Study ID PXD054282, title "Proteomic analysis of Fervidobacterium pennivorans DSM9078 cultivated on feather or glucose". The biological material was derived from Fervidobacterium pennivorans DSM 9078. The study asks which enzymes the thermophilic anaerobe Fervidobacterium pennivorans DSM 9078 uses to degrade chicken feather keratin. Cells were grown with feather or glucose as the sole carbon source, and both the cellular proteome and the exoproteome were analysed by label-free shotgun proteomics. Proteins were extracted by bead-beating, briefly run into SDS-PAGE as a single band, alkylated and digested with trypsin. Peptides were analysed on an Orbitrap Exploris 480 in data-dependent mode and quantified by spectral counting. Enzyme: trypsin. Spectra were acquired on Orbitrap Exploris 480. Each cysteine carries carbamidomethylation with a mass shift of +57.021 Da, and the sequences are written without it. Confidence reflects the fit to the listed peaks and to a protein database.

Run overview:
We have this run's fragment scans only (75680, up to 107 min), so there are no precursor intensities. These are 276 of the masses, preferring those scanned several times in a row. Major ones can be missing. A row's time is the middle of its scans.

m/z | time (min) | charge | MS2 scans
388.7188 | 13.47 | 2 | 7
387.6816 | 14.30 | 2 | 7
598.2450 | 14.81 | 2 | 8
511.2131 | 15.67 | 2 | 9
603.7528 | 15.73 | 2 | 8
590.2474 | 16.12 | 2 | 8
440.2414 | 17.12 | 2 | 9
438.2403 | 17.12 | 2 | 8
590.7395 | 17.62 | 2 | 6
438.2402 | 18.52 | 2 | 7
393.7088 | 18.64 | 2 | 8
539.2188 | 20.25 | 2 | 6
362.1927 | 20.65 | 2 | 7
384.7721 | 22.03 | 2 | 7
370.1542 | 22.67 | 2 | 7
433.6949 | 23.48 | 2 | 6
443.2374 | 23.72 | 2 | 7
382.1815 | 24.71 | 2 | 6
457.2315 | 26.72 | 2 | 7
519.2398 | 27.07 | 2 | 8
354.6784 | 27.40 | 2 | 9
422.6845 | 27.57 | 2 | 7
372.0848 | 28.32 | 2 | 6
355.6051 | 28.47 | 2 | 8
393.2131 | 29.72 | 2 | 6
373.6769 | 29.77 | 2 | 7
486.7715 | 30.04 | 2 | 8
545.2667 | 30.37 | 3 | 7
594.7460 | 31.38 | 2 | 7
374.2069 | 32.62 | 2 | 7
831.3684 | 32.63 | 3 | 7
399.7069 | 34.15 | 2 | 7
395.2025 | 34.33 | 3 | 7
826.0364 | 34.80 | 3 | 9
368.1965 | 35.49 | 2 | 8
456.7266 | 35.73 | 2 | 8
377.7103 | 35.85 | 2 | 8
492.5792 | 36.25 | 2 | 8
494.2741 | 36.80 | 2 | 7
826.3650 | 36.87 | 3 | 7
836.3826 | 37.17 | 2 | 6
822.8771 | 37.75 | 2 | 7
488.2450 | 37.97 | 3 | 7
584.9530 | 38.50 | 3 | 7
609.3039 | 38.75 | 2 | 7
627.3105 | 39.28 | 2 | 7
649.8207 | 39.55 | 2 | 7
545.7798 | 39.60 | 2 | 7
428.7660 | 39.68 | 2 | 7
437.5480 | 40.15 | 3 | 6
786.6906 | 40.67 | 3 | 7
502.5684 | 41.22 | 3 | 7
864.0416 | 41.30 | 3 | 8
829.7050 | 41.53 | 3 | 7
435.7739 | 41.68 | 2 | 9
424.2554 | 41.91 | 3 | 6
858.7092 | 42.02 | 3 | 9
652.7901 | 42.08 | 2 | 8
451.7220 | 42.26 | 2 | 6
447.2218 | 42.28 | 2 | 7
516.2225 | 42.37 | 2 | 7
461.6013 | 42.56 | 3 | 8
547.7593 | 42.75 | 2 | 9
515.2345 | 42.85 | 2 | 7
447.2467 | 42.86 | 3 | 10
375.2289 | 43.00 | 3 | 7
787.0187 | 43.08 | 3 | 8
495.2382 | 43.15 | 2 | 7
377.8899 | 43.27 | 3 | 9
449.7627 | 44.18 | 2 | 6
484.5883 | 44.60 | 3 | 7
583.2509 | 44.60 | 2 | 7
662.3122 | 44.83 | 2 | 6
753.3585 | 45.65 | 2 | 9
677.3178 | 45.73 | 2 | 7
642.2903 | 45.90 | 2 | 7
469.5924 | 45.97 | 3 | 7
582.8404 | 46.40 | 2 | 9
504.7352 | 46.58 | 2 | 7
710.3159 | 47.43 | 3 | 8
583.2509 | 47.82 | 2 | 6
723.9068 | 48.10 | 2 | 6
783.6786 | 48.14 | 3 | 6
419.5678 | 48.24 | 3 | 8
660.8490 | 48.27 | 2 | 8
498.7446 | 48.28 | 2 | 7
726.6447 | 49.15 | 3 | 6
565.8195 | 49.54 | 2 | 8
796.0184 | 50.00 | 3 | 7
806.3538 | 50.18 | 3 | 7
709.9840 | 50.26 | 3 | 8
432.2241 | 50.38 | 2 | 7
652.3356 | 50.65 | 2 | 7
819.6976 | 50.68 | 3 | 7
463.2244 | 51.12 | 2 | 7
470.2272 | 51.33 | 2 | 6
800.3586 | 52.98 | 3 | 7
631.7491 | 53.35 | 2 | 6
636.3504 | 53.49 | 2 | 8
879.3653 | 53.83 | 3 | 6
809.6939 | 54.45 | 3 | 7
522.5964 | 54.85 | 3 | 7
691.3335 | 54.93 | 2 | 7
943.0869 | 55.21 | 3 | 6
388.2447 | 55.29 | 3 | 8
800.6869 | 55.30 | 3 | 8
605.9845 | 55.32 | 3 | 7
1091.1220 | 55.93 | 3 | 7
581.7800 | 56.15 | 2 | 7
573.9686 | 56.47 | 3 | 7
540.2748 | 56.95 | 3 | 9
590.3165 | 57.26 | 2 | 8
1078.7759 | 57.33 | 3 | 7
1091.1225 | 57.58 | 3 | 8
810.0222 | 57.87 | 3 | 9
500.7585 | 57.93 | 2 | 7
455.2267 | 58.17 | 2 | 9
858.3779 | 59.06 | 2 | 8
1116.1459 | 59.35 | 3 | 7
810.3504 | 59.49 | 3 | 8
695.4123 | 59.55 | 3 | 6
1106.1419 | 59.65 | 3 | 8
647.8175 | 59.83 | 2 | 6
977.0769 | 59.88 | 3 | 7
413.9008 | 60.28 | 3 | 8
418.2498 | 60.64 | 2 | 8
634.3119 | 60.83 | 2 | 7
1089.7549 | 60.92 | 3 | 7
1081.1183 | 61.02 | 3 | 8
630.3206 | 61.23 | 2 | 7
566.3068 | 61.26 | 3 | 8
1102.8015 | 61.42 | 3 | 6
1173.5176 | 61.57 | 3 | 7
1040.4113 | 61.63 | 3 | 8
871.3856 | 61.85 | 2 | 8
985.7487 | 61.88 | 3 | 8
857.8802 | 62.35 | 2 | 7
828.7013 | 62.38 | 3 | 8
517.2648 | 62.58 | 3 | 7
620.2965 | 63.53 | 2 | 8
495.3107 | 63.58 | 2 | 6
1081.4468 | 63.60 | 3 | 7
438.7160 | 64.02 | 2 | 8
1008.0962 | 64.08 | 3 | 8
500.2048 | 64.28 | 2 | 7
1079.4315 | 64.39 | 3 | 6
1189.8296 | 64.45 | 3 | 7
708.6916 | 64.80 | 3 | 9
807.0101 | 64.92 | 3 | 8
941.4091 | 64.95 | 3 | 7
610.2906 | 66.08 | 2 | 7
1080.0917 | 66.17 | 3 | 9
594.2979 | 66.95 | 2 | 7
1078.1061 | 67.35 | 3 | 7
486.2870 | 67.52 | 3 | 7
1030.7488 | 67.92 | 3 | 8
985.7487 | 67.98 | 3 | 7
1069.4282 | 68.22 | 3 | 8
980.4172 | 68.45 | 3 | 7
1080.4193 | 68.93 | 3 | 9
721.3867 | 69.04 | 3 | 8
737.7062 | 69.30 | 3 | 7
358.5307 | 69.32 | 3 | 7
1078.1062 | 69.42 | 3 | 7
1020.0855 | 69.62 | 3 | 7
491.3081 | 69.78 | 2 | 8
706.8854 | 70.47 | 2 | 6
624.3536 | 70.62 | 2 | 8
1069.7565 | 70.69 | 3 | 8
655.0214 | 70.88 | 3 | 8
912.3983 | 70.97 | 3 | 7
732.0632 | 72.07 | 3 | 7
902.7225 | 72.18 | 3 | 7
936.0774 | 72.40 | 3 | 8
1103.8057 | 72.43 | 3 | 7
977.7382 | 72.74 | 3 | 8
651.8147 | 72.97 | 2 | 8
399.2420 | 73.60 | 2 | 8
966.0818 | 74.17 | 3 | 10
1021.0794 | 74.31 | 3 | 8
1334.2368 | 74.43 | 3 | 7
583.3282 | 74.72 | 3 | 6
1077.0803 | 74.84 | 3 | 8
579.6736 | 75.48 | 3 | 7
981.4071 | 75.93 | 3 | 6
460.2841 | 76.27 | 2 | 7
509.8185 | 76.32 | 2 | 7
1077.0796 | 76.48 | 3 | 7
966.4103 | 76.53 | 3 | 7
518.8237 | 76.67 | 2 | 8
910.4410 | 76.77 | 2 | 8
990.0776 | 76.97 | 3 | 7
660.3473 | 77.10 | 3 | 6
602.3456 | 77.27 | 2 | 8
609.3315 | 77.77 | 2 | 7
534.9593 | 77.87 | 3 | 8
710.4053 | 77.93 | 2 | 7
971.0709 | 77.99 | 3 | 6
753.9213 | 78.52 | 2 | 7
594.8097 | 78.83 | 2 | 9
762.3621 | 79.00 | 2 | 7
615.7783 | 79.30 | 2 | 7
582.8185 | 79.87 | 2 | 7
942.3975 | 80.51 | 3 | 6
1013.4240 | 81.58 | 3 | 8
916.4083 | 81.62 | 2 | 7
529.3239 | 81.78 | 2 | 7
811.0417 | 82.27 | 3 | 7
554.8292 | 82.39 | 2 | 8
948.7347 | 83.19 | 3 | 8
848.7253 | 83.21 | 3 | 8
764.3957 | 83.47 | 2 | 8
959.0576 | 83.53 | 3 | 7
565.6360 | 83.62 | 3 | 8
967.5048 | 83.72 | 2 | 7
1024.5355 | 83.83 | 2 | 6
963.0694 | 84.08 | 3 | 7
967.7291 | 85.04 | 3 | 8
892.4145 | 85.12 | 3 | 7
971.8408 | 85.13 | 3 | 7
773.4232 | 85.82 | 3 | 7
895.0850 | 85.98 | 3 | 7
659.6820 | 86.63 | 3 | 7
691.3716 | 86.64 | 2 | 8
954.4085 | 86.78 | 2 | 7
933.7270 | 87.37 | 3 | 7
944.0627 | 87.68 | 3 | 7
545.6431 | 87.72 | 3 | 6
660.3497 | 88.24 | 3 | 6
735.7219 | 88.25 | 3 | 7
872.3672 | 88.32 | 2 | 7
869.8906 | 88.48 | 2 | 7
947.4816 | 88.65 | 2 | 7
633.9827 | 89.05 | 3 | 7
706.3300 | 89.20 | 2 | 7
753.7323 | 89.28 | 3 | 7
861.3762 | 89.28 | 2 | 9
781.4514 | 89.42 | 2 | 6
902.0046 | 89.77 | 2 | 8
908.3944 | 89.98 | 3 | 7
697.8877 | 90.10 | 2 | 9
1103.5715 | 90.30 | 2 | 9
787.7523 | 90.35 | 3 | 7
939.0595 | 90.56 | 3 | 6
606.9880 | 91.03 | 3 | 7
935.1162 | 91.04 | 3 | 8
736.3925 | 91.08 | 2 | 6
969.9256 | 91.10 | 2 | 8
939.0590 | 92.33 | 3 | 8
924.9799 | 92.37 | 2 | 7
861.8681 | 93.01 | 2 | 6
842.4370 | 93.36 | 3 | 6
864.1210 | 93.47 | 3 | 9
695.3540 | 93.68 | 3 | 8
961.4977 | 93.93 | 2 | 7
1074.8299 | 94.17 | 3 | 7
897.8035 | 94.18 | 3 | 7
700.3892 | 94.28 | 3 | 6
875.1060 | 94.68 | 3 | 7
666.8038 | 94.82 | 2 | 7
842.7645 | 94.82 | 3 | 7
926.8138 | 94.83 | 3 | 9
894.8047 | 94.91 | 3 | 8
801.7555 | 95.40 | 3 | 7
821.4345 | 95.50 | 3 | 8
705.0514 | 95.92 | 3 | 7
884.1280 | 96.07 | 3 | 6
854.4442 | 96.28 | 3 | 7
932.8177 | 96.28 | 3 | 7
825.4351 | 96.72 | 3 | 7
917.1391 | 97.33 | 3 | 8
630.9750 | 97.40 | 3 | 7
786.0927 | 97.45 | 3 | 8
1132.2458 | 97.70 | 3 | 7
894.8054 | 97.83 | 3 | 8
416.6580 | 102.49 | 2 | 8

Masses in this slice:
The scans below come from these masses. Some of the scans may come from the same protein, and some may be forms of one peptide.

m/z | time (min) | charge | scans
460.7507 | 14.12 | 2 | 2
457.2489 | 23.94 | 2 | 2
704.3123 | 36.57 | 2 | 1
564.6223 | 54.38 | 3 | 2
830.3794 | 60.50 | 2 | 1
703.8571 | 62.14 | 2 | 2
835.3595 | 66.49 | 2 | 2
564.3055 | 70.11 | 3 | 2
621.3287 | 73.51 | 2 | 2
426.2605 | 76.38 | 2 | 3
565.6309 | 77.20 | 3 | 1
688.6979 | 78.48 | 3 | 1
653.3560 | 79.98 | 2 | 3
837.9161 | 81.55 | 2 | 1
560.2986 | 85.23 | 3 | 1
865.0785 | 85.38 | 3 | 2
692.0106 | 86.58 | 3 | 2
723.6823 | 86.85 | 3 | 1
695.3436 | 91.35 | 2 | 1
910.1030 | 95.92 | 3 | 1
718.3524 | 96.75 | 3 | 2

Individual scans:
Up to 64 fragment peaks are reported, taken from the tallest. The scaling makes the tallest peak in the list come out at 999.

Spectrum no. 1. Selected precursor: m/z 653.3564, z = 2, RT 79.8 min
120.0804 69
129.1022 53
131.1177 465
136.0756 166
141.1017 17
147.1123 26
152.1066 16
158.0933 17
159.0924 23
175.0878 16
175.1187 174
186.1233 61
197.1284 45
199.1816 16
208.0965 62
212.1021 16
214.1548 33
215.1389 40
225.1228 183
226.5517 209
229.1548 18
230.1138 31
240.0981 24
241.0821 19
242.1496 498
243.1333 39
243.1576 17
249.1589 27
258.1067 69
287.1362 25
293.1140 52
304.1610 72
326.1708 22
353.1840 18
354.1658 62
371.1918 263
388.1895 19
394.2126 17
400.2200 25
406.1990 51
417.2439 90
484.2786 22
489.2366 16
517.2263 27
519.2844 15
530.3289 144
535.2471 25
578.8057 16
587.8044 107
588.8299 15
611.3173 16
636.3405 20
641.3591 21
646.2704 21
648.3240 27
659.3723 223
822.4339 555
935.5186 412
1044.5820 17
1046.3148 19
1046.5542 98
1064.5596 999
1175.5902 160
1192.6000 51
Assigned peaks: 1064.5596: y8, 822.4339: y6, 242.1496: b2, 935.5186: y7, 371.1918: b3, 659.3723: y5, 225.1228: b2-NH3, 175.1187: y1, 136.0756: immonium Y, 1175.5902: y9-NH3, 530.3289: y4, 587.8044: y9-H2O 2+, 1046.5542: y8-H2O, 417.2439: y3, 304.1610: y2, 258.1067: internal-QE, 354.1658: b3-NH3, 293.1140: internal-YE, 406.1990: internal-ELY, 215.1389: internal-EL-CO, 243.1333: internal-EL, 214.1548: a2, 230.1138: internal-QE-CO, 287.1362: y2-NH3, 400.2200: y3-NH3, 240.0981: internal-QE-H2O, 484.2786: b4, 641.3591: y5-H2O, 353.1840: b3-H2O, 158.0933: y1-NH3, 519.2844: internal-LYEL
Rank 1: LQELYELIER
Estimated confidence: very strong
From: Dipeptidyl aminopeptidase/acylaminoacyl peptidase (Ferpe_1527, H9UDK2)

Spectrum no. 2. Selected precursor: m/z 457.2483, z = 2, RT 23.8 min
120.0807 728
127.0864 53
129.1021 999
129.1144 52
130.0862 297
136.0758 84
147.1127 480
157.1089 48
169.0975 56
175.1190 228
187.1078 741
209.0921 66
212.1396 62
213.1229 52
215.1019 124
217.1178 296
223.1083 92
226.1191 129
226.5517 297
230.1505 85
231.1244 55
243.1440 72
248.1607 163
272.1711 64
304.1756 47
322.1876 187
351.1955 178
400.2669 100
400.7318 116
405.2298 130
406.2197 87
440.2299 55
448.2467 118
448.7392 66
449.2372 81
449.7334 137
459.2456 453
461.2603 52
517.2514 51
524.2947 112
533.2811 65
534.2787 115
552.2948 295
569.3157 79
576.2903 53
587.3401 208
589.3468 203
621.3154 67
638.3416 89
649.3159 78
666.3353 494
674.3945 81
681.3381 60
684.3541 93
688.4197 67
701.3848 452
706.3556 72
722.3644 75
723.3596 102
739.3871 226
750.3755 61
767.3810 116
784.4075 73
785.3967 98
Assigned peaks: 129.1021: y1-H2O, 120.0807: immonium F, 666.3353: b5, 147.1127: y1, 130.0862: y1-NH3, 552.2948: b4, 739.3871: y6-H2O, 248.1607: y2, 405.2298: b3, 448.2467: parent-H2O 2+, 767.3810: b6, 534.2787: b4-H2O, 524.2947: a4, 638.3416: a5, 230.1505: y2-H2O, 649.3159: b5-NH3, 448.7392: parent-NH3 2+, 129.1144: a1, 304.1756: b2
Rank 1: RFTFNTK
Estimated confidence: strong
From: Dipeptidyl aminopeptidase/acylaminoacyl peptidase (Ferpe_1527, H9UDK2)

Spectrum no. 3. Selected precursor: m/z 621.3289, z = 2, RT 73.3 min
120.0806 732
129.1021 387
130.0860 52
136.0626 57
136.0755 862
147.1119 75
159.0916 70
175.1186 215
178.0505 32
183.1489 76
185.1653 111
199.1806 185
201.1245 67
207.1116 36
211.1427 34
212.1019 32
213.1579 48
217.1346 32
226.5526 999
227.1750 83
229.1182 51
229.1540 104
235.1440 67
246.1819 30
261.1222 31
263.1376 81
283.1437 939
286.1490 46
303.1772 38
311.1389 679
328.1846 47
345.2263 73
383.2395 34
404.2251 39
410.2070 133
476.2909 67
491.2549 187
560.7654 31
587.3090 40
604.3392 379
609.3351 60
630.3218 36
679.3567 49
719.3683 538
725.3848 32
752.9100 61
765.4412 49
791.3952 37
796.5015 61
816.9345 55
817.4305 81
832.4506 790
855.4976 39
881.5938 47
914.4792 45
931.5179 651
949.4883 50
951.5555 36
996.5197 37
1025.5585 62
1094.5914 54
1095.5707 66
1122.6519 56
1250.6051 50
Assigned peaks: 283.1437: a2, 136.0755: immonium Y, 832.4506: y7, 120.0806: immonium F, 311.1389: b2, 931.5179: y8, 719.3683: y6, 604.3392: y5, 175.1186: y1, 491.2549: y4, 410.2070: b3, 185.1653: internal-VL-CO, 263.1376: internal-YV, 235.1440: internal-YV-CO, 201.1245: internal-IS, 1094.5914: y9, 229.1182: internal-LD, 213.1579: internal-VL, 328.1846: internal-VLD, 286.1490: y2-NH3, 587.3090: y5-NH3, 404.2251: y3, 303.1772: y2
Rank 1: FYVLDISTQR
Estimated confidence: very strong
From: Dipeptidyl aminopeptidase/acylaminoacyl peptidase (Ferpe_1527, H9UDK2)

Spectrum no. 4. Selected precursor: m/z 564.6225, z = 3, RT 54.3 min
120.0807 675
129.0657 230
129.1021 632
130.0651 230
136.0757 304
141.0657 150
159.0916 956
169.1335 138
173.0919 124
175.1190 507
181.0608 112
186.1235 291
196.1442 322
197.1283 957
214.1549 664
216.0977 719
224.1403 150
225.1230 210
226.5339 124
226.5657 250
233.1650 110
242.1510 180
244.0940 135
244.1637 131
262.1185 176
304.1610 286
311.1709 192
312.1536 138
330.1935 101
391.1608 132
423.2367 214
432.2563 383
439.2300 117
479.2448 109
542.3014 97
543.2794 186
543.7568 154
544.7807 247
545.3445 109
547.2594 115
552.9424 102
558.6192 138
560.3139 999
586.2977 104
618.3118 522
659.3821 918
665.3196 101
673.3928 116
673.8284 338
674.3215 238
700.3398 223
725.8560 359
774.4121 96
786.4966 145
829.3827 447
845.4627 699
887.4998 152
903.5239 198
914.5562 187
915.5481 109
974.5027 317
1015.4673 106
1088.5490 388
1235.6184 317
Assigned peaks: 560.3139: y4, 159.0916: immonium W, 659.3821: y5, 216.0977: internal-SQ, 845.4627: y6, 120.0807: immonium F, 214.1549: a2, 618.3118: y9 2+, 175.1190: y1, 829.3827: b7-H2O, 1088.5490: y8, 432.2563: y3, 725.8560: y11 2+, 673.8284: y10-NH3 2+, 974.5027: y7, 1235.6184: y9, 304.1610: y2, 544.7807: y8 2+, 700.3398: b6-H2O, 423.2367: y6 2+, 225.1230: b2-NH3, 311.1709: b3-H2O, 242.1510: b2, 262.1185: internal-FN, 224.1403: b2-H2O, 312.1536: b3-NH3, 558.6192: parent-H2O 3+, 244.0940: internal-NE, 391.1608: internal-FNE, 439.2300: b4-H2O, 479.2448: y7-NH3 2+, 1015.4673: b8-H2O, 586.2977: b5-H2O, 330.1935: y5 2+, 542.3014: y4-H2O
Rank 1: QLSQFNEWVQKER
Estimated confidence: very strong
From: Dipeptidyl aminopeptidase/acylaminoacyl peptidase (Ferpe_1527, H9UDK2)

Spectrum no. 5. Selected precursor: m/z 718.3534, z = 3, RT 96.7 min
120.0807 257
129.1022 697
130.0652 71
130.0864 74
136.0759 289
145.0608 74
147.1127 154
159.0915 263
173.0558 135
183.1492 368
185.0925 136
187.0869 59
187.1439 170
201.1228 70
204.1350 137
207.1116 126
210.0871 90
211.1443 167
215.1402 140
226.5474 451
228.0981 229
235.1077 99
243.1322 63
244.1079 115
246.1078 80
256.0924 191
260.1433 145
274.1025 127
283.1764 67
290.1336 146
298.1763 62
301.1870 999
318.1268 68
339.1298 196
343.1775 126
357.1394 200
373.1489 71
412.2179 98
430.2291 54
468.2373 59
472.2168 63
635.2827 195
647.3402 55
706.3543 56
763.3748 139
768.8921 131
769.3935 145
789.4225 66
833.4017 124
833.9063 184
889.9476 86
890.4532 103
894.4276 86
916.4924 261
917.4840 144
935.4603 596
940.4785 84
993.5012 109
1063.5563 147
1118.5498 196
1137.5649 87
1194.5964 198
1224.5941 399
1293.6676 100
Assigned peaks: 301.1870: y3, 129.1022: y1-H2O, 935.4603: y8, 159.0915: immonium W, 120.0807: immonium F, 357.1394: b4-H2O, 1194.5964: y10, 635.2827: internal-PFNFE, 256.0924: b3-H2O, 833.9063: y14 2+ iso1, 187.1439: internal-TL-CO, 147.1127: y1, 1063.5563: y9, 769.3935: y13 2+ iso1, 260.1433: internal-MK, 215.1402: internal-TL, 204.1350: y2, 173.0558: b2, 768.8921: y13 2+, 274.1025: b3, 343.1775: internal-GWV, 833.4017: y14 2+, 244.1079: internal-GW, 890.4532: y15 2+ iso1, 1293.6676: y11, 412.2179: y4-H2O, 889.9476: y15 2+, 940.4785: y16 2+, 246.1078: a3, 145.0608: a2, 130.0864: y1-NH3, 373.1489: internal-EGW, 283.1764: y3-H2O, 243.1322: internal-LE, 472.2168: internal-EGWV, 468.2373: y8 2+, 647.3402: y11 2+, 430.2291: y4
Rank 1: DGTTLEGWVMKPFNFEPGK
Estimated confidence: very strong
From: Dipeptidyl aminopeptidase/acylaminoacyl peptidase (Ferpe_1527, H9UDK2)

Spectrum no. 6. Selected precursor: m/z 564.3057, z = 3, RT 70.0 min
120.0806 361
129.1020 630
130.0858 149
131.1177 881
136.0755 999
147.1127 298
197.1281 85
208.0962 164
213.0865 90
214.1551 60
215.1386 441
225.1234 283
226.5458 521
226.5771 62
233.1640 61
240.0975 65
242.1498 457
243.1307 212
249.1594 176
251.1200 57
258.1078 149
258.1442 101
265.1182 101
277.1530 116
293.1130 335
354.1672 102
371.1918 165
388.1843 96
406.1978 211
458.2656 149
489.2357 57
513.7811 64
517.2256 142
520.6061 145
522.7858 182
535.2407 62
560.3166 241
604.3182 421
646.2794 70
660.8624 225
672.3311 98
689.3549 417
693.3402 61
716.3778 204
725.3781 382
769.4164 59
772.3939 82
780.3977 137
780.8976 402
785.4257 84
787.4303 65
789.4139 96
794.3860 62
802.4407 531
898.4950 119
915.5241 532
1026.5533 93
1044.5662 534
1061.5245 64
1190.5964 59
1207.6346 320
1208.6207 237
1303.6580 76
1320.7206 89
Compared with scan 1, the neutral mass is about 385.20 Da heavier. The peaks in common include that scan's b2 and b3. Moved by the same mass: scan 1's y1 to 560.3166 (y4 here), y2 to 689.3549 (y5 here), y3 to 802.4407 (y6 here), y4 to 915.5241 (y7 here), y5 to 1044.5662 (y8 here).
Assigned peaks: 136.0755: immonium Y, 129.1020: y1-H2O, 1044.5662: y8, 915.5241: y7, 802.4407: y6, 242.1498: b2, 604.3182: y9 2+, 689.3549: y5, 780.8976: y12-NH3 2+, 725.3781: y11 2+, 293.1130: internal-YE, 1207.6346: y9, 147.1127: y1, 225.1234: b2-NH3, 560.3166: y4, 660.8624: y10 2+, 406.1978: internal-ELY, 716.3778: y11-H2O 2+, 522.7858: y8 2+, 249.1594: internal-LY-CO, 371.1918: b3, 258.1078: internal-QE, 458.2656: y7 2+, 130.0858: y1-NH3, 780.3977: y12-H2O 2+, 898.4950: y7-NH3, 277.1530: internal-LY, 354.1672: b3-NH3, 265.1182: internal-YE-CO, 258.1442: y2-H2O, 672.3311: y5-NH3, 789.4139: y12 2+, 388.1843: internal-ELY-H2O, 1026.5533: y8-H2O, 1320.7206: y10, 240.0975: internal-QE-H2O, 513.7811: y8-H2O 2+, 535.2407: internal-ELYE, 214.1551: a2, 1190.5964: y9-NH3
Rank 1: LQELYELIERQEK
Estimated confidence: very strong
From: Dipeptidyl aminopeptidase/acylaminoacyl peptidase (Ferpe_1527, H9UDK2)

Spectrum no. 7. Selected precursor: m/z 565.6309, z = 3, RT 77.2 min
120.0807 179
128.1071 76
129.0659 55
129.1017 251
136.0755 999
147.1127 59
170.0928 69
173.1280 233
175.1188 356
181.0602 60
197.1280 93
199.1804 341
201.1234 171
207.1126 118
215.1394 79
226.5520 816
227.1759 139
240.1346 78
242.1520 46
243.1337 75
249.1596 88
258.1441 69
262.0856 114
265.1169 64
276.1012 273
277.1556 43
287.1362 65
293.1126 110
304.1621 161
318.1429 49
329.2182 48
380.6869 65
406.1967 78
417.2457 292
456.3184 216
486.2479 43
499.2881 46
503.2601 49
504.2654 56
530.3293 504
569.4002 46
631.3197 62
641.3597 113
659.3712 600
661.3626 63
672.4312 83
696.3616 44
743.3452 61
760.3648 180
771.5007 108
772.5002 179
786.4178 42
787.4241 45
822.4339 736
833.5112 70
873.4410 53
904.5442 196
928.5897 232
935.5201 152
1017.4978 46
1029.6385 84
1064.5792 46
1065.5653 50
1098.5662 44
Compared with scan 1, the neutral mass is about 389.17 Da heavier. Recurring here: scan 1's y1, y2, y3, y4, y5, y6 and y7. Moved by the same mass: that scan's b2 to 631.3197 (b5 here), b3 to 760.3648 (b6 here), b4 to 873.4410 (b7 here).
Assigned peaks: 136.0755: immonium Y, 822.4339: y6, 659.3712: y5, 530.3293: y4, 175.1188: y1, 199.1804: internal-LI-CO, 417.2457: y3, 760.3648: b6, 304.1621: y2, 935.5201: y7, 227.1759: internal-LI, 262.0856: b2, 641.3597: y5-H2O, 293.1126: internal-YE, 249.1596: internal-LY-CO, 406.1967: internal-ELY, 243.1337: b4-H2O 2+, 380.6869: b6 2+, 287.1362: y2-NH3, 265.1169: internal-YE-CO, 631.3197: b5, 743.3452: b6-NH3, 873.4410: b7, 503.2601: b4, 499.2881: internal-KLQE, 242.1520: internal-LQ, 696.3616: b11 2+, 277.1556: internal-LY
Rank 1: NM(ox)KLQELYELIER
Estimated confidence: very strong
From: Dipeptidyl aminopeptidase/acylaminoacyl peptidase (Ferpe_1527, H9UDK2)

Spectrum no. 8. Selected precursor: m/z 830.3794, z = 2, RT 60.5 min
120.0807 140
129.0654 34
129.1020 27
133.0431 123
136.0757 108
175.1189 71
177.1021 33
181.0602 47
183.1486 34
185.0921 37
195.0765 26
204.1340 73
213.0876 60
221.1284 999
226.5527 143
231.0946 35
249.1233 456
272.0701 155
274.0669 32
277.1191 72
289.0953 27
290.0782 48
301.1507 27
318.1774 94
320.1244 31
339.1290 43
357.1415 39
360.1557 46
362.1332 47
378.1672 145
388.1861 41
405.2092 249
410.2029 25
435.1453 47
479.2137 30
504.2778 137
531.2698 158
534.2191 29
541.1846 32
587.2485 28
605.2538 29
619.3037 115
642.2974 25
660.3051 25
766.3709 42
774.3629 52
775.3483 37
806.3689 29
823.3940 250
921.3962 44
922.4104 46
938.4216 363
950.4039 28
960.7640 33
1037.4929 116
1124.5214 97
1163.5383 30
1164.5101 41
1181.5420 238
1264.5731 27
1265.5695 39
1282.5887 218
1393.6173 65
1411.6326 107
Assigned peaks: 221.1284: a2, 249.1233: b2, 938.4216: y9, 823.3940: y8, 405.2092: y4, 1181.5420: y12, 1282.5887: y13, 378.1672: b3, 120.0807: immonium F, 504.2778: y5, 1037.4929: y10, 619.3037: y6, 1411.6326: y14, 1124.5214: y11, 318.1774: y3, 204.1340: y2, 277.1191: internal-FE, 1393.6173: y14-H2O, 360.1557: b3-H2O, 921.3962: y9-NH3, 766.3709: y7, 1164.5101: y12-NH3, 388.1861: y4-NH3, 1265.5695: y13-NH3, 320.1244: internal-DGF, 1163.5383: y12-H2O, 479.2137: b4, 806.3689: y8-NH3, 605.2538: b6-H2O, 1264.5731: y13-H2O, 301.1507: y3-NH3, 129.1020: y1-H2O
Rank 1: TFETGSVDGFDVSNGK
Estimated confidence: very strong
From: Dipeptidyl aminopeptidase/acylaminoacyl peptidase (Ferpe_1527, H9UDK2)

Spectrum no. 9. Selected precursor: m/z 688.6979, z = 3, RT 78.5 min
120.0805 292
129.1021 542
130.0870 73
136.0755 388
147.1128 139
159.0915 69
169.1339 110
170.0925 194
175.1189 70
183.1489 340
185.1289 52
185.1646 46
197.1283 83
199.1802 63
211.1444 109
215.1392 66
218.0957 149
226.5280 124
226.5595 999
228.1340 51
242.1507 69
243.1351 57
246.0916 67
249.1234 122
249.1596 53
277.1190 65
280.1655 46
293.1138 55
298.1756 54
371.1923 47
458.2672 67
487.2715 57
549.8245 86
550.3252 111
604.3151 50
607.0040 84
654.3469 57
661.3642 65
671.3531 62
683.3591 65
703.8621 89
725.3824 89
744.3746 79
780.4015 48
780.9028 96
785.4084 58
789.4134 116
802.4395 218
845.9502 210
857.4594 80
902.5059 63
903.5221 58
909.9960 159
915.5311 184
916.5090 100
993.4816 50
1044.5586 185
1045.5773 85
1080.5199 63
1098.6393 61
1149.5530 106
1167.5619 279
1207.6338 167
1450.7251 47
Compared with scan 6, the neutral mass is about 373.18 Da heavier. Recurring here: scan 6's y6, y7, y7 2+, y8, y9, y9 2+, y11 2+ and y12 2+. Shifted by that mass: that scan's b3 to 744.3746 (b6 here).
Assigned peaks: 129.1021: y1-H2O, 136.0755: immonium Y, 802.4395: y6, 845.9502: y13 2+, 1044.5586: y8, 915.5311: y7, 1207.6338: y9, 909.9960: y14 2+, 218.0957: a2, 147.1128: y1, 789.4134: y12 2+, 1149.5530: b9, 780.9028: y12-NH3 2+, 725.3824: y11 2+, 607.0040: y14 3+, 857.4594: b7, 744.3746: b6, 130.0870: y1-NH3, 246.0916: b2, 458.2672: y7 2+, 671.3531: y5-H2O, 785.4084: y6-NH3, 487.2715: b4, 604.3151: y9 2+, 780.4015: y12-H2O 2+, 371.1923: internal-LQE
Rank 1: NMKLQELYELIERQEK
Estimated confidence: very strong
From: Dipeptidyl aminopeptidase/acylaminoacyl peptidase (Ferpe_1527, H9UDK2)

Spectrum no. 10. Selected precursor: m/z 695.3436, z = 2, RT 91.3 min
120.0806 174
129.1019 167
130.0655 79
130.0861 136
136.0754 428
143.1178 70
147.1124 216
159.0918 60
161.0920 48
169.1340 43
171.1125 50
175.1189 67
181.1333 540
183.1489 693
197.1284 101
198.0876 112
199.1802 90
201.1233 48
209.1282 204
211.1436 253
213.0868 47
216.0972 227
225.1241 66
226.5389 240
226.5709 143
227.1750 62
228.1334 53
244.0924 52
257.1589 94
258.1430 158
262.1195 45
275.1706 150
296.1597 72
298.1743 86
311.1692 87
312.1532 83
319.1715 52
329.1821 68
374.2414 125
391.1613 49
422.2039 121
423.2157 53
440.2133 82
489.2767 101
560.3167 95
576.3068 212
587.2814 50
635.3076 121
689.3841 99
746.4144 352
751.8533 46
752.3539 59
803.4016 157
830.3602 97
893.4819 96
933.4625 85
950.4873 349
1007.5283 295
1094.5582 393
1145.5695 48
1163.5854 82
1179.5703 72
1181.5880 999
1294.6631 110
Assigned peaks: 147.1124: y1, 120.0806: immonium F, 129.1019: y1-H2O, 258.1430: y2-NH3, 803.4016: y6, 275.1706: y2, 130.0861: y1-NH3, 374.2414: y3, 422.2039: b4-H2O, 197.1284: a2, 830.3602: b7, 560.3167: y4, 257.1589: y2-H2O, 311.1692: internal-LSQ-H2O, 312.1532: b3, 440.2133: b4, 329.1821: internal-LSQ, 225.1241: b2, 159.0918: immonium W, 587.2814: b5, 391.1613: internal-FNE
Rank 1: (pyro)-QLSQFNEWVQK
Estimated confidence: very strong
From: Dipeptidyl aminopeptidase/acylaminoacyl peptidase (Ferpe_1527, H9UDK2)

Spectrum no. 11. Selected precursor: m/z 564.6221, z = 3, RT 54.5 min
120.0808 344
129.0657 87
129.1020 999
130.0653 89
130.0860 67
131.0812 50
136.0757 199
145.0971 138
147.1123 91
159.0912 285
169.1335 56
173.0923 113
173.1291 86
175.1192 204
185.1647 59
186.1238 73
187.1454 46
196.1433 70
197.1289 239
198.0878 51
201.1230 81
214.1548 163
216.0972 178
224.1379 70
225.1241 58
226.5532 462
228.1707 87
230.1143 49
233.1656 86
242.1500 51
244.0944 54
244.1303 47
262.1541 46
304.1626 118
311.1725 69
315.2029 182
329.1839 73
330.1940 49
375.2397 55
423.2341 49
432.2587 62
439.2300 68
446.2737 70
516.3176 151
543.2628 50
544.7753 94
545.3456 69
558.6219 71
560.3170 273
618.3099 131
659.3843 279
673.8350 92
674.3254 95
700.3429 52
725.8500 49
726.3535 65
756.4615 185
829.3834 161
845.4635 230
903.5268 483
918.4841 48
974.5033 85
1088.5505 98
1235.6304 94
The same precursor as scan 4 and at about the same time. Recurring here: that scan's y6, y6 2+, y7, y8, y8 2+, y9, y9 2+ and y11 2+.
Assigned peaks: 120.0808: immonium F, 159.0912: immonium W, 659.3843: y5, 560.3170: y4, 845.4635: y6, 175.1192: y1, 216.0972: internal-SQ, 214.1548: a2, 829.3834: b7-H2O, 618.3099: y9 2+, 304.1626: y2, 1088.5505: y8, 1235.6304: y9, 544.7753: y8 2+, 673.8350: y10-NH3 2+, 173.1291: internal-LS-CO, 974.5033: y7, 201.1230: internal-LS, 329.1839: b3, 558.6219: parent-H2O 3+, 224.1379: b2-H2O, 311.1725: b3-H2O, 439.2300: b4-H2O, 726.3535: y11 2+ iso1, 432.2587: y3, 225.1241: b2-NH3, 244.0944: internal-NE, 700.3429: b6-H2O, 198.0878: internal-SQ-H2O, 242.1500: b2, 725.8500: y11 2+, 423.2341: y6 2+, 330.1940: y5 2+
Rank 1: QLSQFNEWVQKER
Estimated confidence: very strong
From: Dipeptidyl aminopeptidase/acylaminoacyl peptidase (Ferpe_1527, H9UDK2)

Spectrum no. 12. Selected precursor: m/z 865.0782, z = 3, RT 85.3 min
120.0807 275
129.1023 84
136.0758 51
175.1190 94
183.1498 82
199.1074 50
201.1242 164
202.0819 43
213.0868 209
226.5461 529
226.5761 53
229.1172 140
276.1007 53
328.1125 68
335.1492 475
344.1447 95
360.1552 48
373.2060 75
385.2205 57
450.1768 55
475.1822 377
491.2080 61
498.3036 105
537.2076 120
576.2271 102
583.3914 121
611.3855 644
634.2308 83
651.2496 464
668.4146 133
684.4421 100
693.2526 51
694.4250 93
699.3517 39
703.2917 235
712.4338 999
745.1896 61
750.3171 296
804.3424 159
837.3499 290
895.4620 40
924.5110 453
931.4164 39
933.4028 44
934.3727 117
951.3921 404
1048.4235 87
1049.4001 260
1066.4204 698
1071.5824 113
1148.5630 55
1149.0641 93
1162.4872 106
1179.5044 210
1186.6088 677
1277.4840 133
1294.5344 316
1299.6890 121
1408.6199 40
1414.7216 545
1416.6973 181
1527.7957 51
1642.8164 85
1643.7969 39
Assigned peaks: 712.4338: b6, 1066.4204: y9, 1186.6088: b10, 611.3855: b5, 1414.7216: b12, 335.1492: y2, 651.2496: y5, 924.5110: b8, 951.3921: y8, 475.1822: internal-PDFD, 1294.5344: y11, 750.3171: y6, 837.3499: y7, 120.0807: b2-NH3 2+, 1049.4001: y9-NH3, 703.2917: internal-PDFDLD, 1179.5044: y10, 213.0868: internal-PD, 201.1242: internal-VE-CO, 229.1172: internal-VE, 1299.6890: b11, 583.3914: a5, 537.2076: y4, 934.3727: y8-NH3, 1071.5824: b9, 1162.4872: y10-NH3, 498.3036: b4, 684.4421: a6, 344.1447: internal-DLD, 175.1190: y1, 694.4250: b6-H2O, 1642.8164: b14, 634.2308: y5-NH3, 385.2205: b3, 450.1768: y3, 1527.7957: b13, 199.1074: internal-TP, 360.1552: internal-PDF, 202.0819: internal-NS, 699.3517: b12-NH3 2+
Rank 1: RVELITPDFDLDIDNSVNSDCR
Estimated confidence: very strong
From: Dipeptidyl aminopeptidase/acylaminoacyl peptidase (Ferpe_1527, H9UDK2)

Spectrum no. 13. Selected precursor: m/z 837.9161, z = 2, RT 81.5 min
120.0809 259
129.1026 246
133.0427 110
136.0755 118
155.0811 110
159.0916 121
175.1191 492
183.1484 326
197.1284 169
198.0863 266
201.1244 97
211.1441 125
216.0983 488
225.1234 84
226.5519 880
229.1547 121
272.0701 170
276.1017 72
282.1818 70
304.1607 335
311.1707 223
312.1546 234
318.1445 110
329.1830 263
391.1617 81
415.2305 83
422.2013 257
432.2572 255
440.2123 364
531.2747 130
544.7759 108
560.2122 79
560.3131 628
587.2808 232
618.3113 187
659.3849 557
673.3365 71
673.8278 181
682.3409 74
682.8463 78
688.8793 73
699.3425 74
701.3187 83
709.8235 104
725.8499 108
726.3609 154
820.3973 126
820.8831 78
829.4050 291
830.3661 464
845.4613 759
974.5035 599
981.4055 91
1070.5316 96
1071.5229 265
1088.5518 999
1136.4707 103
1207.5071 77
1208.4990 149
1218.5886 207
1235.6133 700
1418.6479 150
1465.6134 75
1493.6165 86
Compared with scan 11, the neutral mass is about 17.03 Da lighter. Recurring here: scan 11's y5, y6, y7, y8, y8 2+, y9, y9 2+ and y11 2+. Moved by the same mass: that scan's b2 to 225.1234, b3 to 312.1546.
Assigned peaks: 1088.5518: y8, 845.4613: y6, 1235.6133: y9, 560.3131: y4, 974.5035: y7, 659.3849: y5, 175.1191: y1, 216.0983: internal-SQ, 830.3661: b7, 440.2123: b4, 304.1607: y2, 829.4050: parent-NH3 2+, 198.0863: internal-SQ-H2O, 1071.5229: y8-NH3, 329.1830: internal-LSQ, 120.0809: immonium F, 422.2013: b4-H2O, 432.2572: y3, 312.1546: b3, 587.2808: b5, 311.1707: internal-LSQ-H2O, 1218.5886: y9-NH3, 618.3113: y9 2+, 673.8278: y10-NH3 2+, 197.1284: a2, 159.0916: immonium W, 544.7759: y8 2+, 725.8499: y11 2+, 201.1244: internal-LS, 1070.5316: y8-H2O, 225.1234: b2, 415.2305: y3-NH3, 701.3187: b6, 391.1617: internal-FNE, 682.8463: y10 2+ iso1, 682.3409: y10 2+, 673.3365: y10-H2O 2+
Rank 1: (pyro)-QLSQFNEWVQKER
Estimated confidence: very strong
From: Dipeptidyl aminopeptidase/acylaminoacyl peptidase (Ferpe_1527, H9UDK2)

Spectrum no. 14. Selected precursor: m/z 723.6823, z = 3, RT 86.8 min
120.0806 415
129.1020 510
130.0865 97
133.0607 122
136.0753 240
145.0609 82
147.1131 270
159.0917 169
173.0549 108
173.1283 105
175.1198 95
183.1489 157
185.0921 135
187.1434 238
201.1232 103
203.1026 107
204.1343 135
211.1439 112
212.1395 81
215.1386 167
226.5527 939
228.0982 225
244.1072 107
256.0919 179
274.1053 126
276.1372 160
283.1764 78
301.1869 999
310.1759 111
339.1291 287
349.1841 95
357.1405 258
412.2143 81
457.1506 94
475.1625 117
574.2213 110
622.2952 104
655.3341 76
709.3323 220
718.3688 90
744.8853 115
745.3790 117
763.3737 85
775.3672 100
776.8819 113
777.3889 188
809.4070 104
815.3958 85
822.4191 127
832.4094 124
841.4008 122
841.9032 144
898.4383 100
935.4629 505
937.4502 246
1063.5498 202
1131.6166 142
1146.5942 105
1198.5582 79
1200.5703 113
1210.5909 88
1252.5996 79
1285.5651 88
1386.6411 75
Relative to scan 5, the neutral mass is about 15.99 Da heavier. Recurring here: that scan's b2, b3, y1, y2, y3, y8 and y9. Moved by the same mass, divided by the ion's charge: scan 5's y10 to 1210.5909, y11 2+ to 655.3341, y13 2+ to 776.8819, y14 2+ to 841.4008.
Assigned peaks: 301.1869: y3, 129.1020: y1-H2O, 935.4629: y8, 120.0806: immonium F, 147.1131: y1, 357.1405: b4-H2O, 1063.5498: y9, 777.3889: y13 2+ iso1, 256.0919: b3-H2O, 159.0917: immonium W, 841.9032: y14 2+ iso1, 204.1343: y2, 274.1053: b3, 832.4094: y14-H2O 2+, 841.4008: y14 2+, 744.8853: y13-CH4SO 2+, 776.8819: y13 2+, 173.0549: b2, 1146.5942: y10-CH4SO, 809.4070: y14-CH4SO 2+, 130.0865: y1-NH3, 1210.5909: y10, 145.0609: a2, 412.2143: y4-H2O, 283.1764: y3-H2O, 655.3341: y11 2+
Rank 1: DGTTLEGWVM(ox)KPFNFEPGK
Estimated confidence: very strong
From: Dipeptidyl aminopeptidase/acylaminoacyl peptidase (Ferpe_1527, H9UDK2)

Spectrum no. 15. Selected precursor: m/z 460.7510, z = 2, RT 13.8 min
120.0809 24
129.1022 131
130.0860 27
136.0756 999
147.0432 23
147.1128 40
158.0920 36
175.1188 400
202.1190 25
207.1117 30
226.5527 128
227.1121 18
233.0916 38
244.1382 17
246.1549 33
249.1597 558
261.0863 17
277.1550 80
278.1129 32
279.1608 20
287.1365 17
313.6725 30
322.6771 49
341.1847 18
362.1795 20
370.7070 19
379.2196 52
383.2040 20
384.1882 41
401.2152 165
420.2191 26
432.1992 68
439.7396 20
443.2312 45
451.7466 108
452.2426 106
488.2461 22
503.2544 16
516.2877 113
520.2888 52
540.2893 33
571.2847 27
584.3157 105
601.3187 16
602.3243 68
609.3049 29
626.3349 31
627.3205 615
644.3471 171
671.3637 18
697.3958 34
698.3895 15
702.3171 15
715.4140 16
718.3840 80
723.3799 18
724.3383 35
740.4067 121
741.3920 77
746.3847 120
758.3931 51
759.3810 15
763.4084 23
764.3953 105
Assigned peaks: 136.0756: immonium Y, 627.3205: y5-NH3, 249.1597: a2, 175.1188: y1, 644.3471: y5, 401.2152: y3, 740.4067: y6-NH3, 746.3847: b6, 451.7466: parent-H2O 2+, 452.2426: parent-NH3 2+, 718.3840: a6, 277.1550: b2, 520.2888: b4, 379.2196: y6 2+, 322.6771: y5 2+, 384.1882: y3-NH3, 158.0920: y1-NH3, 540.2893: y4-NH3, 626.3349: y5-H2O, 313.6725: y5-H2O 2+, 279.1608: y4 2+, 383.2040: y3-H2O, 370.7070: y6-NH3 2+, 244.1382: internal-SR, 287.1365: y2-NH3
Rank 1: YISRPER
Estimated confidence: moderate
From: Dipeptidyl aminopeptidase/acylaminoacyl peptidase (Ferpe_1527, H9UDK2), if the peptide is right

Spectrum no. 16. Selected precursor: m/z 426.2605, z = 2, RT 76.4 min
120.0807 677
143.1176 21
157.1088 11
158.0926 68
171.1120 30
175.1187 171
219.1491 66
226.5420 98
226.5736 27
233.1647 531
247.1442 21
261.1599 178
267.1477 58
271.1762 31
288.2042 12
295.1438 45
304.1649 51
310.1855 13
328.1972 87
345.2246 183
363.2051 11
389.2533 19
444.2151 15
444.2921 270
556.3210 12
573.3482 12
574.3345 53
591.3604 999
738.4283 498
Assigned peaks: 591.3604: y5, 120.0807: immonium F, 233.1647: a2, 738.4283: y6, 444.2921: y4, 345.2246: y3, 261.1599: b2, 175.1187: y1, 328.1972: y3-NH3, 158.0926: y1-NH3, 219.1491: internal-FV-CO, 267.1477: internal-FF-CO, 574.3345: y5-NH3, 304.1649: internal-FVG, 295.1438: internal-FF, 271.1762: y2-NH3, 171.1120: internal-GL, 143.1176: internal-GL-CO, 247.1442: internal-FV, 288.2042: y2, 157.1088: y1-H2O
Rank 1: IFFVGLR
Estimated confidence: very strong
From: Dipeptidyl aminopeptidase/acylaminoacyl peptidase (Ferpe_1527, H9UDK2)

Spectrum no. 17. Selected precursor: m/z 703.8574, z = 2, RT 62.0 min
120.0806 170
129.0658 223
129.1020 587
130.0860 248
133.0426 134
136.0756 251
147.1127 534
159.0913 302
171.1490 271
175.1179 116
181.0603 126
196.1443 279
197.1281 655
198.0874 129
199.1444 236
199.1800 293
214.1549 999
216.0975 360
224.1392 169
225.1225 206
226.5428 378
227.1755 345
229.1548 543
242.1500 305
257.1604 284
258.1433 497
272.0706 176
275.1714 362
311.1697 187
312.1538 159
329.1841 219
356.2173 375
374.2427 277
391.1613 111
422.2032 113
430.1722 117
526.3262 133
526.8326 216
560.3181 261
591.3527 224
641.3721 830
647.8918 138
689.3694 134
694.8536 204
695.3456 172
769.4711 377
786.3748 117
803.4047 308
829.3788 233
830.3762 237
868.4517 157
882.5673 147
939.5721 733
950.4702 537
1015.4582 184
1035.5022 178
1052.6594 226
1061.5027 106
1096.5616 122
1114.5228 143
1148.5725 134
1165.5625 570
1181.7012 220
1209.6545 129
Compared with scan 10, this peptide measures about 17.03 Da heavier. Shared peaks include scan 10's y1, y2, y3, y4 and y6. Shifted by that mass: scan 10's b2 to 242.1500, b3 to 329.1841.
Assigned peaks: 214.1549: a2, 129.1020: y1-H2O, 1165.5625: y9, 950.4702: y7, 147.1127: y1, 258.1433: y2-NH3, 275.1714: y2, 216.0975: internal-SQ, 803.4047: y6, 242.1500: b2, 159.0913: immonium W, 257.1604: y2-H2O, 374.2427: y3, 560.3181: y4, 130.0860: y1-NH3, 830.3762: b7-NH3, 829.3788: b7-H2O, 329.1841: b3, 225.1225: b2-NH3, 694.8536: parent-H2O 2+, 311.1697: b3-H2O, 1015.4582: b8-H2O, 695.3456: parent-NH3 2+, 120.0806: immonium F, 224.1392: b2-H2O, 312.1538: b3-NH3, 1114.5228: b9-H2O, 198.0874: internal-SQ-H2O, 430.1722: internal-NEW, 786.3748: y6-NH3, 391.1613: internal-FNE, 1061.5027: y8-NH3
Rank 1: QLSQFNEWVQK
Estimated confidence: very strong
From: Dipeptidyl aminopeptidase/acylaminoacyl peptidase (Ferpe_1527, H9UDK2)

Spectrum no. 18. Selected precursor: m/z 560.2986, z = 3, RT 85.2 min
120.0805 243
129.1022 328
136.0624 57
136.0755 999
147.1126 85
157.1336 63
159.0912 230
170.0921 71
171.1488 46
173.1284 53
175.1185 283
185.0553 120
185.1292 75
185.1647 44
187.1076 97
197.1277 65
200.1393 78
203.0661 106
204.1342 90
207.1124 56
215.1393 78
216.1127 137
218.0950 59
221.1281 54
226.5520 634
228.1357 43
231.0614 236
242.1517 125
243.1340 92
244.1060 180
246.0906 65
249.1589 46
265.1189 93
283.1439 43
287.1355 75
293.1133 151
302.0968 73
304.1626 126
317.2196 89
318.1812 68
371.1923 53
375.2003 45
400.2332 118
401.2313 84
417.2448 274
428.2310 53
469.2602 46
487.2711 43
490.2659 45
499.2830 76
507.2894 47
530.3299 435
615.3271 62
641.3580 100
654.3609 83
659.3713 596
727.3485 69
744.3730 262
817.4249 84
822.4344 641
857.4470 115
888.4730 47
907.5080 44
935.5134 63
Relative to scan 7, this peptide measures about 16.00 Da lighter. Shared peaks include scan 7's y1, y2, y3, y4, y5, y6 and y7. Shifted by that mass: that scan's b2 to 246.0906, b4 to 487.2711, b5 to 615.3271, b6 to 744.3730, b7 to 857.4470.
Assigned peaks: 136.0755: immonium Y, 822.4344: y6, 659.3713: y5, 530.3299: y4, 175.1185: y1, 417.2448: y3, 744.3730: b6, 293.1133: internal-YE, 304.1626: y2, 242.1517: internal-LQ, 857.4470: b7, 641.3580: y5-H2O, 265.1189: internal-YE-CO, 243.1340: internal-EL, 215.1393: internal-EL-CO, 499.2830: internal-KLQE, 287.1355: y2-NH3, 727.3485: b6-NH3, 246.0906: b2, 935.5134: y7, 615.3271: b5, 218.0950: a2, 371.1923: internal-LQE, 469.2602: b4-H2O, 487.2711: b4
Rank 1: NMKLQELYELIER
Estimated confidence: very strong
From: Dipeptidyl aminopeptidase/acylaminoacyl peptidase (Ferpe_1527, H9UDK2)

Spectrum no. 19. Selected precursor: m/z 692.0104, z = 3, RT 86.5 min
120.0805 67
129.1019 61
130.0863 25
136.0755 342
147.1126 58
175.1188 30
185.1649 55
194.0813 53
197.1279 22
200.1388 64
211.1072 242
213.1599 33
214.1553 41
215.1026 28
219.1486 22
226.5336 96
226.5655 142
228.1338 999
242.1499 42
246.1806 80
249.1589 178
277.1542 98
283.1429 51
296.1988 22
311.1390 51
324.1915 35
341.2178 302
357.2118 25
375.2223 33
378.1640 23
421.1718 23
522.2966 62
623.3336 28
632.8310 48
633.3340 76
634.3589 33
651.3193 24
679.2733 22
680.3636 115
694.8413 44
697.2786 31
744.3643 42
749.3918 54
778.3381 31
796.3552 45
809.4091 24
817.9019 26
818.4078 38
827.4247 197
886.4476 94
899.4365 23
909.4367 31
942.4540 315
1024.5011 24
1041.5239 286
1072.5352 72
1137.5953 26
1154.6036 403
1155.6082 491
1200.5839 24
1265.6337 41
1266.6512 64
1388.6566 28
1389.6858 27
Assigned peaks: 136.0755: immonium Y, 249.1589: a2, 277.1542: b2, 886.4476: y7, 1072.5352: y8, 120.0805: immonium F, 749.3918: y6, 694.8413: y11 2+, 744.3643: y12 2+, 818.4078: y13 2+ iso1, 634.3589: y5, 175.1188: y1, 1388.6566: y11, 817.9019: y13 2+, 651.3193: y10 2+, 809.4091: y13-NH3 2+, 1200.5839: y9, 899.4365: y14 2+
Rank 1: YLYFVSTQWHDAQLFR
Estimated confidence: very strong
From: Dipeptidyl aminopeptidase/acylaminoacyl peptidase (Ferpe_1527, H9UDK2)
Another precursor seems to contribute: VQLVDFGTFEVK/2 at m/z 691.37, with 147.1126: y1, 228.1338: b2, 246.1806: y2, 341.2178: b3, 375.2223: y3, 623.3336: y5, 827.4247: y7, 942.4540: y8, 1041.5239: y9, 1154.6036: y10

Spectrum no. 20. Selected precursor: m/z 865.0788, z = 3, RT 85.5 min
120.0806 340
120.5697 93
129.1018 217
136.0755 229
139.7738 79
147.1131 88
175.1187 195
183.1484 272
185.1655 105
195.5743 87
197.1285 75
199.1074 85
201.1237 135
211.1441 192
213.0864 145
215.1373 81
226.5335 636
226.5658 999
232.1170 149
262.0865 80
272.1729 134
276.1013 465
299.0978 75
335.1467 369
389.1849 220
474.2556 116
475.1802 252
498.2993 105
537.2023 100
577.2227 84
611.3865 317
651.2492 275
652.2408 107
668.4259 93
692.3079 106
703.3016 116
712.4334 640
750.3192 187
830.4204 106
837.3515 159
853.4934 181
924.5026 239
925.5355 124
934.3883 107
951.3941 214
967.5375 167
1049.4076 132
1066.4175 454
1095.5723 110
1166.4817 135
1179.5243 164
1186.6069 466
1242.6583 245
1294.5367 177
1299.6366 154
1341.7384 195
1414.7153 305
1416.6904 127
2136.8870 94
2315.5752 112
The same precursor as scan 12 and at about the same time. Recurring here: that scan's y2, y4, y5, y6, y7, y8, y9 and y11.
Assigned peaks: 712.4334: b6, 1186.6069: b10, 1066.4175: y9, 335.1467: y2, 120.0806: b2-NH3 2+, 611.3865: b5, 1414.7153: b12, 651.2492: y5, 475.1802: internal-PDFD, 924.5026: b8, 951.3941: y8, 175.1187: y1, 750.3192: y6, 1294.5367: y11, 837.3515: y7, 498.2993: b4, 537.2023: y4
Rank 1: RVELITPDFDLDIDNSVNSDCR
Estimated confidence: very strong
From: Dipeptidyl aminopeptidase/acylaminoacyl peptidase (Ferpe_1527, H9UDK2)

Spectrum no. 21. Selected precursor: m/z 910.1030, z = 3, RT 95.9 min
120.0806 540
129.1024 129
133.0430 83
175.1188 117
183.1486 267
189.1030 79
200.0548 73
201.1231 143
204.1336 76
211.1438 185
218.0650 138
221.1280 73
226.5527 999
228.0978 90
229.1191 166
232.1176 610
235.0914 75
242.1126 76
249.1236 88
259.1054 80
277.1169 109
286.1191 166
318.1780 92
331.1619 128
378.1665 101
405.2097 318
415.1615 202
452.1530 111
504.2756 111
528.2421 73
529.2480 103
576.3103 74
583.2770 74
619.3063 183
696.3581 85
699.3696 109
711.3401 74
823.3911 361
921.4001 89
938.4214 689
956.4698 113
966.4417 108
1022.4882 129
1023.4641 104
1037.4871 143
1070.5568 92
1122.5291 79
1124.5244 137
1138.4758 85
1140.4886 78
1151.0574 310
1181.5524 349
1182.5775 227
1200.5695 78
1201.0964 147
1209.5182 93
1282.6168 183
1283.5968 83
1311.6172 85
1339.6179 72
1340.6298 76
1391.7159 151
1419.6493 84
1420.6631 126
Compared with scan 8, this peptide measures about 1068.54 Da heavier. The peaks in common include scan 8's y4, y5, y6, y8, y9, y10, y11 and y12.
Assigned peaks: 938.4214: y9, 120.0806: immonium F, 823.3911: y8, 1181.5524: y12, 405.2097: y4, 619.3063: y6, 229.1191: b2, 201.1231: a2, 1037.4871: y10, 1124.5244: y11, 129.1024: y1-H2O, 956.4698: b9, 504.2756: y5, 699.3696: b7, 378.1665: internal-TFE, 318.1780: y3, 921.4001: y9-NH3, 259.1054: internal-SGN, 204.1336: y2, 583.2770: b6-NH3
Rank 1: LDISGNVEQLTFETGSVDGFDVSNGK
Estimated confidence: very strong
From: Dipeptidyl aminopeptidase/acylaminoacyl peptidase (Ferpe_1527, H9UDK2)

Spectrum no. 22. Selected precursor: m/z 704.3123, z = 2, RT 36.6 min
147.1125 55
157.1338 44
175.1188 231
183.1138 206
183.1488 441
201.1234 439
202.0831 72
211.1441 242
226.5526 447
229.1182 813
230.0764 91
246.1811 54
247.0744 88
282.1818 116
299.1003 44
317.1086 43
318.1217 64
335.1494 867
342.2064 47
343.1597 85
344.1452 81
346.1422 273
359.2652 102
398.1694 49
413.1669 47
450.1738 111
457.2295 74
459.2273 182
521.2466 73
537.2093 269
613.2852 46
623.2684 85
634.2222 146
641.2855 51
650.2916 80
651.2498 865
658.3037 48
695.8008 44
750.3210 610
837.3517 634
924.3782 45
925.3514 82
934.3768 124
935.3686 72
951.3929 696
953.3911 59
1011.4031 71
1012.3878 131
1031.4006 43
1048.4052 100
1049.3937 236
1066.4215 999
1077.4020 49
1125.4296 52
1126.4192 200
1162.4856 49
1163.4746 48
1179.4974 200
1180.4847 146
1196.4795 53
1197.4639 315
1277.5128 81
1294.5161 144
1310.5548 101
Compared with scan 12, this peptide measures about 1185.60 Da lighter. The peaks in common include scan 12's y3, y4, y5, y6, y7, y8, y9 and y10. Shifted by that mass: that scan's b12 to 229.1182 (b2 here).
Assigned peaks: 1066.4215: y9, 335.1494: y2, 651.2498: y5, 229.1182: b2, 951.3929: y8, 837.3517: y7, 750.3210: y6, 201.1234: a2, 537.2093: y4, 1049.3937: y9-NH3, 175.1188: y1, 1179.4974: y10, 634.2222: y5-NH3, 934.3768: y8-NH3, 450.1738: y3, 1048.4052: y9-H2O, 230.0764: internal-DN, 343.1597: internal-IDN, 344.1452: internal-DID, 1277.5128: y11-NH3, 457.2295: b4, 202.0831: internal-NS, 318.1217: y2-NH3, 1162.4856: y10-NH3, 658.3037: b6, 342.2064: b3, 299.1003: internal-DNS-H2O, 695.8008: parent-NH3 2+, 317.1086: internal-DNS
Rank 1: LDIDNSVNSDCR
Estimated confidence: very strong
From: Dipeptidyl aminopeptidase/acylaminoacyl peptidase (Ferpe_1527, H9UDK2)

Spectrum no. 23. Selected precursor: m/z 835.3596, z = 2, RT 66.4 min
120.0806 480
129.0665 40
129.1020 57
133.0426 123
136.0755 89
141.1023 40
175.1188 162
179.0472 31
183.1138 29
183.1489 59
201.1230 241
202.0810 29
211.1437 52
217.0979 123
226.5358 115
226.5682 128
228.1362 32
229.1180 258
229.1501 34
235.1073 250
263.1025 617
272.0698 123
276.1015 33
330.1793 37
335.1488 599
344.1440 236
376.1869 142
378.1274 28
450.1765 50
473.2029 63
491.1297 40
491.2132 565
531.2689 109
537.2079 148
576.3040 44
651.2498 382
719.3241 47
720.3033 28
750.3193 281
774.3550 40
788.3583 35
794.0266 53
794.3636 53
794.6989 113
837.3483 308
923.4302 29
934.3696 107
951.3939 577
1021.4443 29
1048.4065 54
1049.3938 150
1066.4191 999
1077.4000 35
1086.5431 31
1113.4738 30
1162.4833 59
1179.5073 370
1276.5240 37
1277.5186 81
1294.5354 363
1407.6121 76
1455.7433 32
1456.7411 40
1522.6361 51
Relative to scan 22, the neutral mass is about 262.09 Da heavier. Shared peaks include that scan's y3, y4, y5, y6, y7, y8, y9 and y10. Shifted by that mass: that scan's b2 to 491.2132 (b4 here), b4 to 719.3241 (b6 here).
Assigned peaks: 1066.4191: y9, 263.1025: b2, 335.1488: y2, 951.3939: y8, 491.2132: b4, 120.0806: immonium F, 651.2498: y5, 1179.5073: y10, 1294.5354: y11, 837.3483: y7, 750.3193: y6, 229.1180: internal-DL, 235.1073: a2, 201.1230: internal-DL-CO, 344.1440: internal-DLD, 175.1188: y1, 1049.3938: y9-NH3, 537.2079: y4, 376.1869: b3, 133.0426: immonium C(cam), 934.3696: y8-NH3, 1407.6121: y12, 473.2029: b4-H2O, 1162.4833: y10-NH3, 1048.4065: y9-H2O, 1522.6361: y13, 450.1765: y3, 719.3241: b6, 1276.5240: y11-H2O, 202.0810: internal-NS
Rank 1: FDLDIDNSVNSDCR
Estimated confidence: very strong
From: Dipeptidyl aminopeptidase/acylaminoacyl peptidase (Ferpe_1527, H9UDK2)

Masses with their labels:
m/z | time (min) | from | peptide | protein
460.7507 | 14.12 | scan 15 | YISRPER (uncertain) | Dipeptidyl aminopeptidase/acylaminoacyl peptidase (H9UDK2), if the peptide is right
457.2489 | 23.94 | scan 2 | RFTFNTK | Dipeptidyl aminopeptidase/acylaminoacyl peptidase (H9UDK2)
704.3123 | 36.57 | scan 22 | LDIDNSVNSDCR | Dipeptidyl aminopeptidase/acylaminoacyl peptidase (H9UDK2)
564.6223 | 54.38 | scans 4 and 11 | QLSQFNEWVQKER | Dipeptidyl aminopeptidase/acylaminoacyl peptidase (H9UDK2)
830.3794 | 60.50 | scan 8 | TFETGSVDGFDVSNGK | Dipeptidyl aminopeptidase/acylaminoacyl peptidase (H9UDK2)
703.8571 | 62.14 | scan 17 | QLSQFNEWVQK | Dipeptidyl aminopeptidase/acylaminoacyl peptidase (H9UDK2)
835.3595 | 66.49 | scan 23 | FDLDIDNSVNSDCR | Dipeptidyl aminopeptidase/acylaminoacyl peptidase (H9UDK2)
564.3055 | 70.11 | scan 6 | LQELYELIERQEK | Dipeptidyl aminopeptidase/acylaminoacyl peptidase (H9UDK2)
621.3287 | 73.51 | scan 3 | FYVLDISTQR | Dipeptidyl aminopeptidase/acylaminoacyl peptidase (H9UDK2)
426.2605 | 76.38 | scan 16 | IFFVGLR | Dipeptidyl aminopeptidase/acylaminoacyl peptidase (H9UDK2)
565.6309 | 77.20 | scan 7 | NM(ox)KLQELYELIER | Dipeptidyl aminopeptidase/acylaminoacyl peptidase (H9UDK2)
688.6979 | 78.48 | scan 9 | NMKLQELYELIERQEK | Dipeptidyl aminopeptidase/acylaminoacyl peptidase (H9UDK2)
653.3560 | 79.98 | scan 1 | LQELYELIER | Dipeptidyl aminopeptidase/acylaminoacyl peptidase (H9UDK2)
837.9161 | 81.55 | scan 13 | (pyro)-QLSQFNEWVQKER | Dipeptidyl aminopeptidase/acylaminoacyl peptidase (H9UDK2)
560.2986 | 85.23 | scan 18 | NMKLQELYELIER | Dipeptidyl aminopeptidase/acylaminoacyl peptidase (H9UDK2)
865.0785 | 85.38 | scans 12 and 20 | RVELITPDFDLDIDNSVNSDCR | Dipeptidyl aminopeptidase/acylaminoacyl peptidase (H9UDK2)
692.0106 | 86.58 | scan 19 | YLYFVSTQWHDAQLFR | Dipeptidyl aminopeptidase/acylaminoacyl peptidase (H9UDK2)
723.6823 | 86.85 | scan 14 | DGTTLEGWVM(ox)KPFNFEPGK | Dipeptidyl aminopeptidase/acylaminoacyl peptidase (H9UDK2)
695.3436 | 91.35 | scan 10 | (pyro)-QLSQFNEWVQK | Dipeptidyl aminopeptidase/acylaminoacyl peptidase (H9UDK2)
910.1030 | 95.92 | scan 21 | LDISGNVEQLTFETGSVDGFDVSNGK | Dipeptidyl aminopeptidase/acylaminoacyl peptidase (H9UDK2)
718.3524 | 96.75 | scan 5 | DGTTLEGWVMKPFNFEPGK | Dipeptidyl aminopeptidase/acylaminoacyl peptidase (H9UDK2)

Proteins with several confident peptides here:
- Scans 1, 2, 3, 4, 5, 6, 7, 8, 9, 10, 11, 12, 13, 14, 16, 17, 18, 19, 20, 21, 22 and 23: 16 peptides of Dipeptidyl aminopeptidase/acylaminoacyl peptidase (Ferpe_1527, H9UDK2). These scans cover residues 284-314, 327-404 and 411-436 of its 668 residues. Scan 15 may belong here too.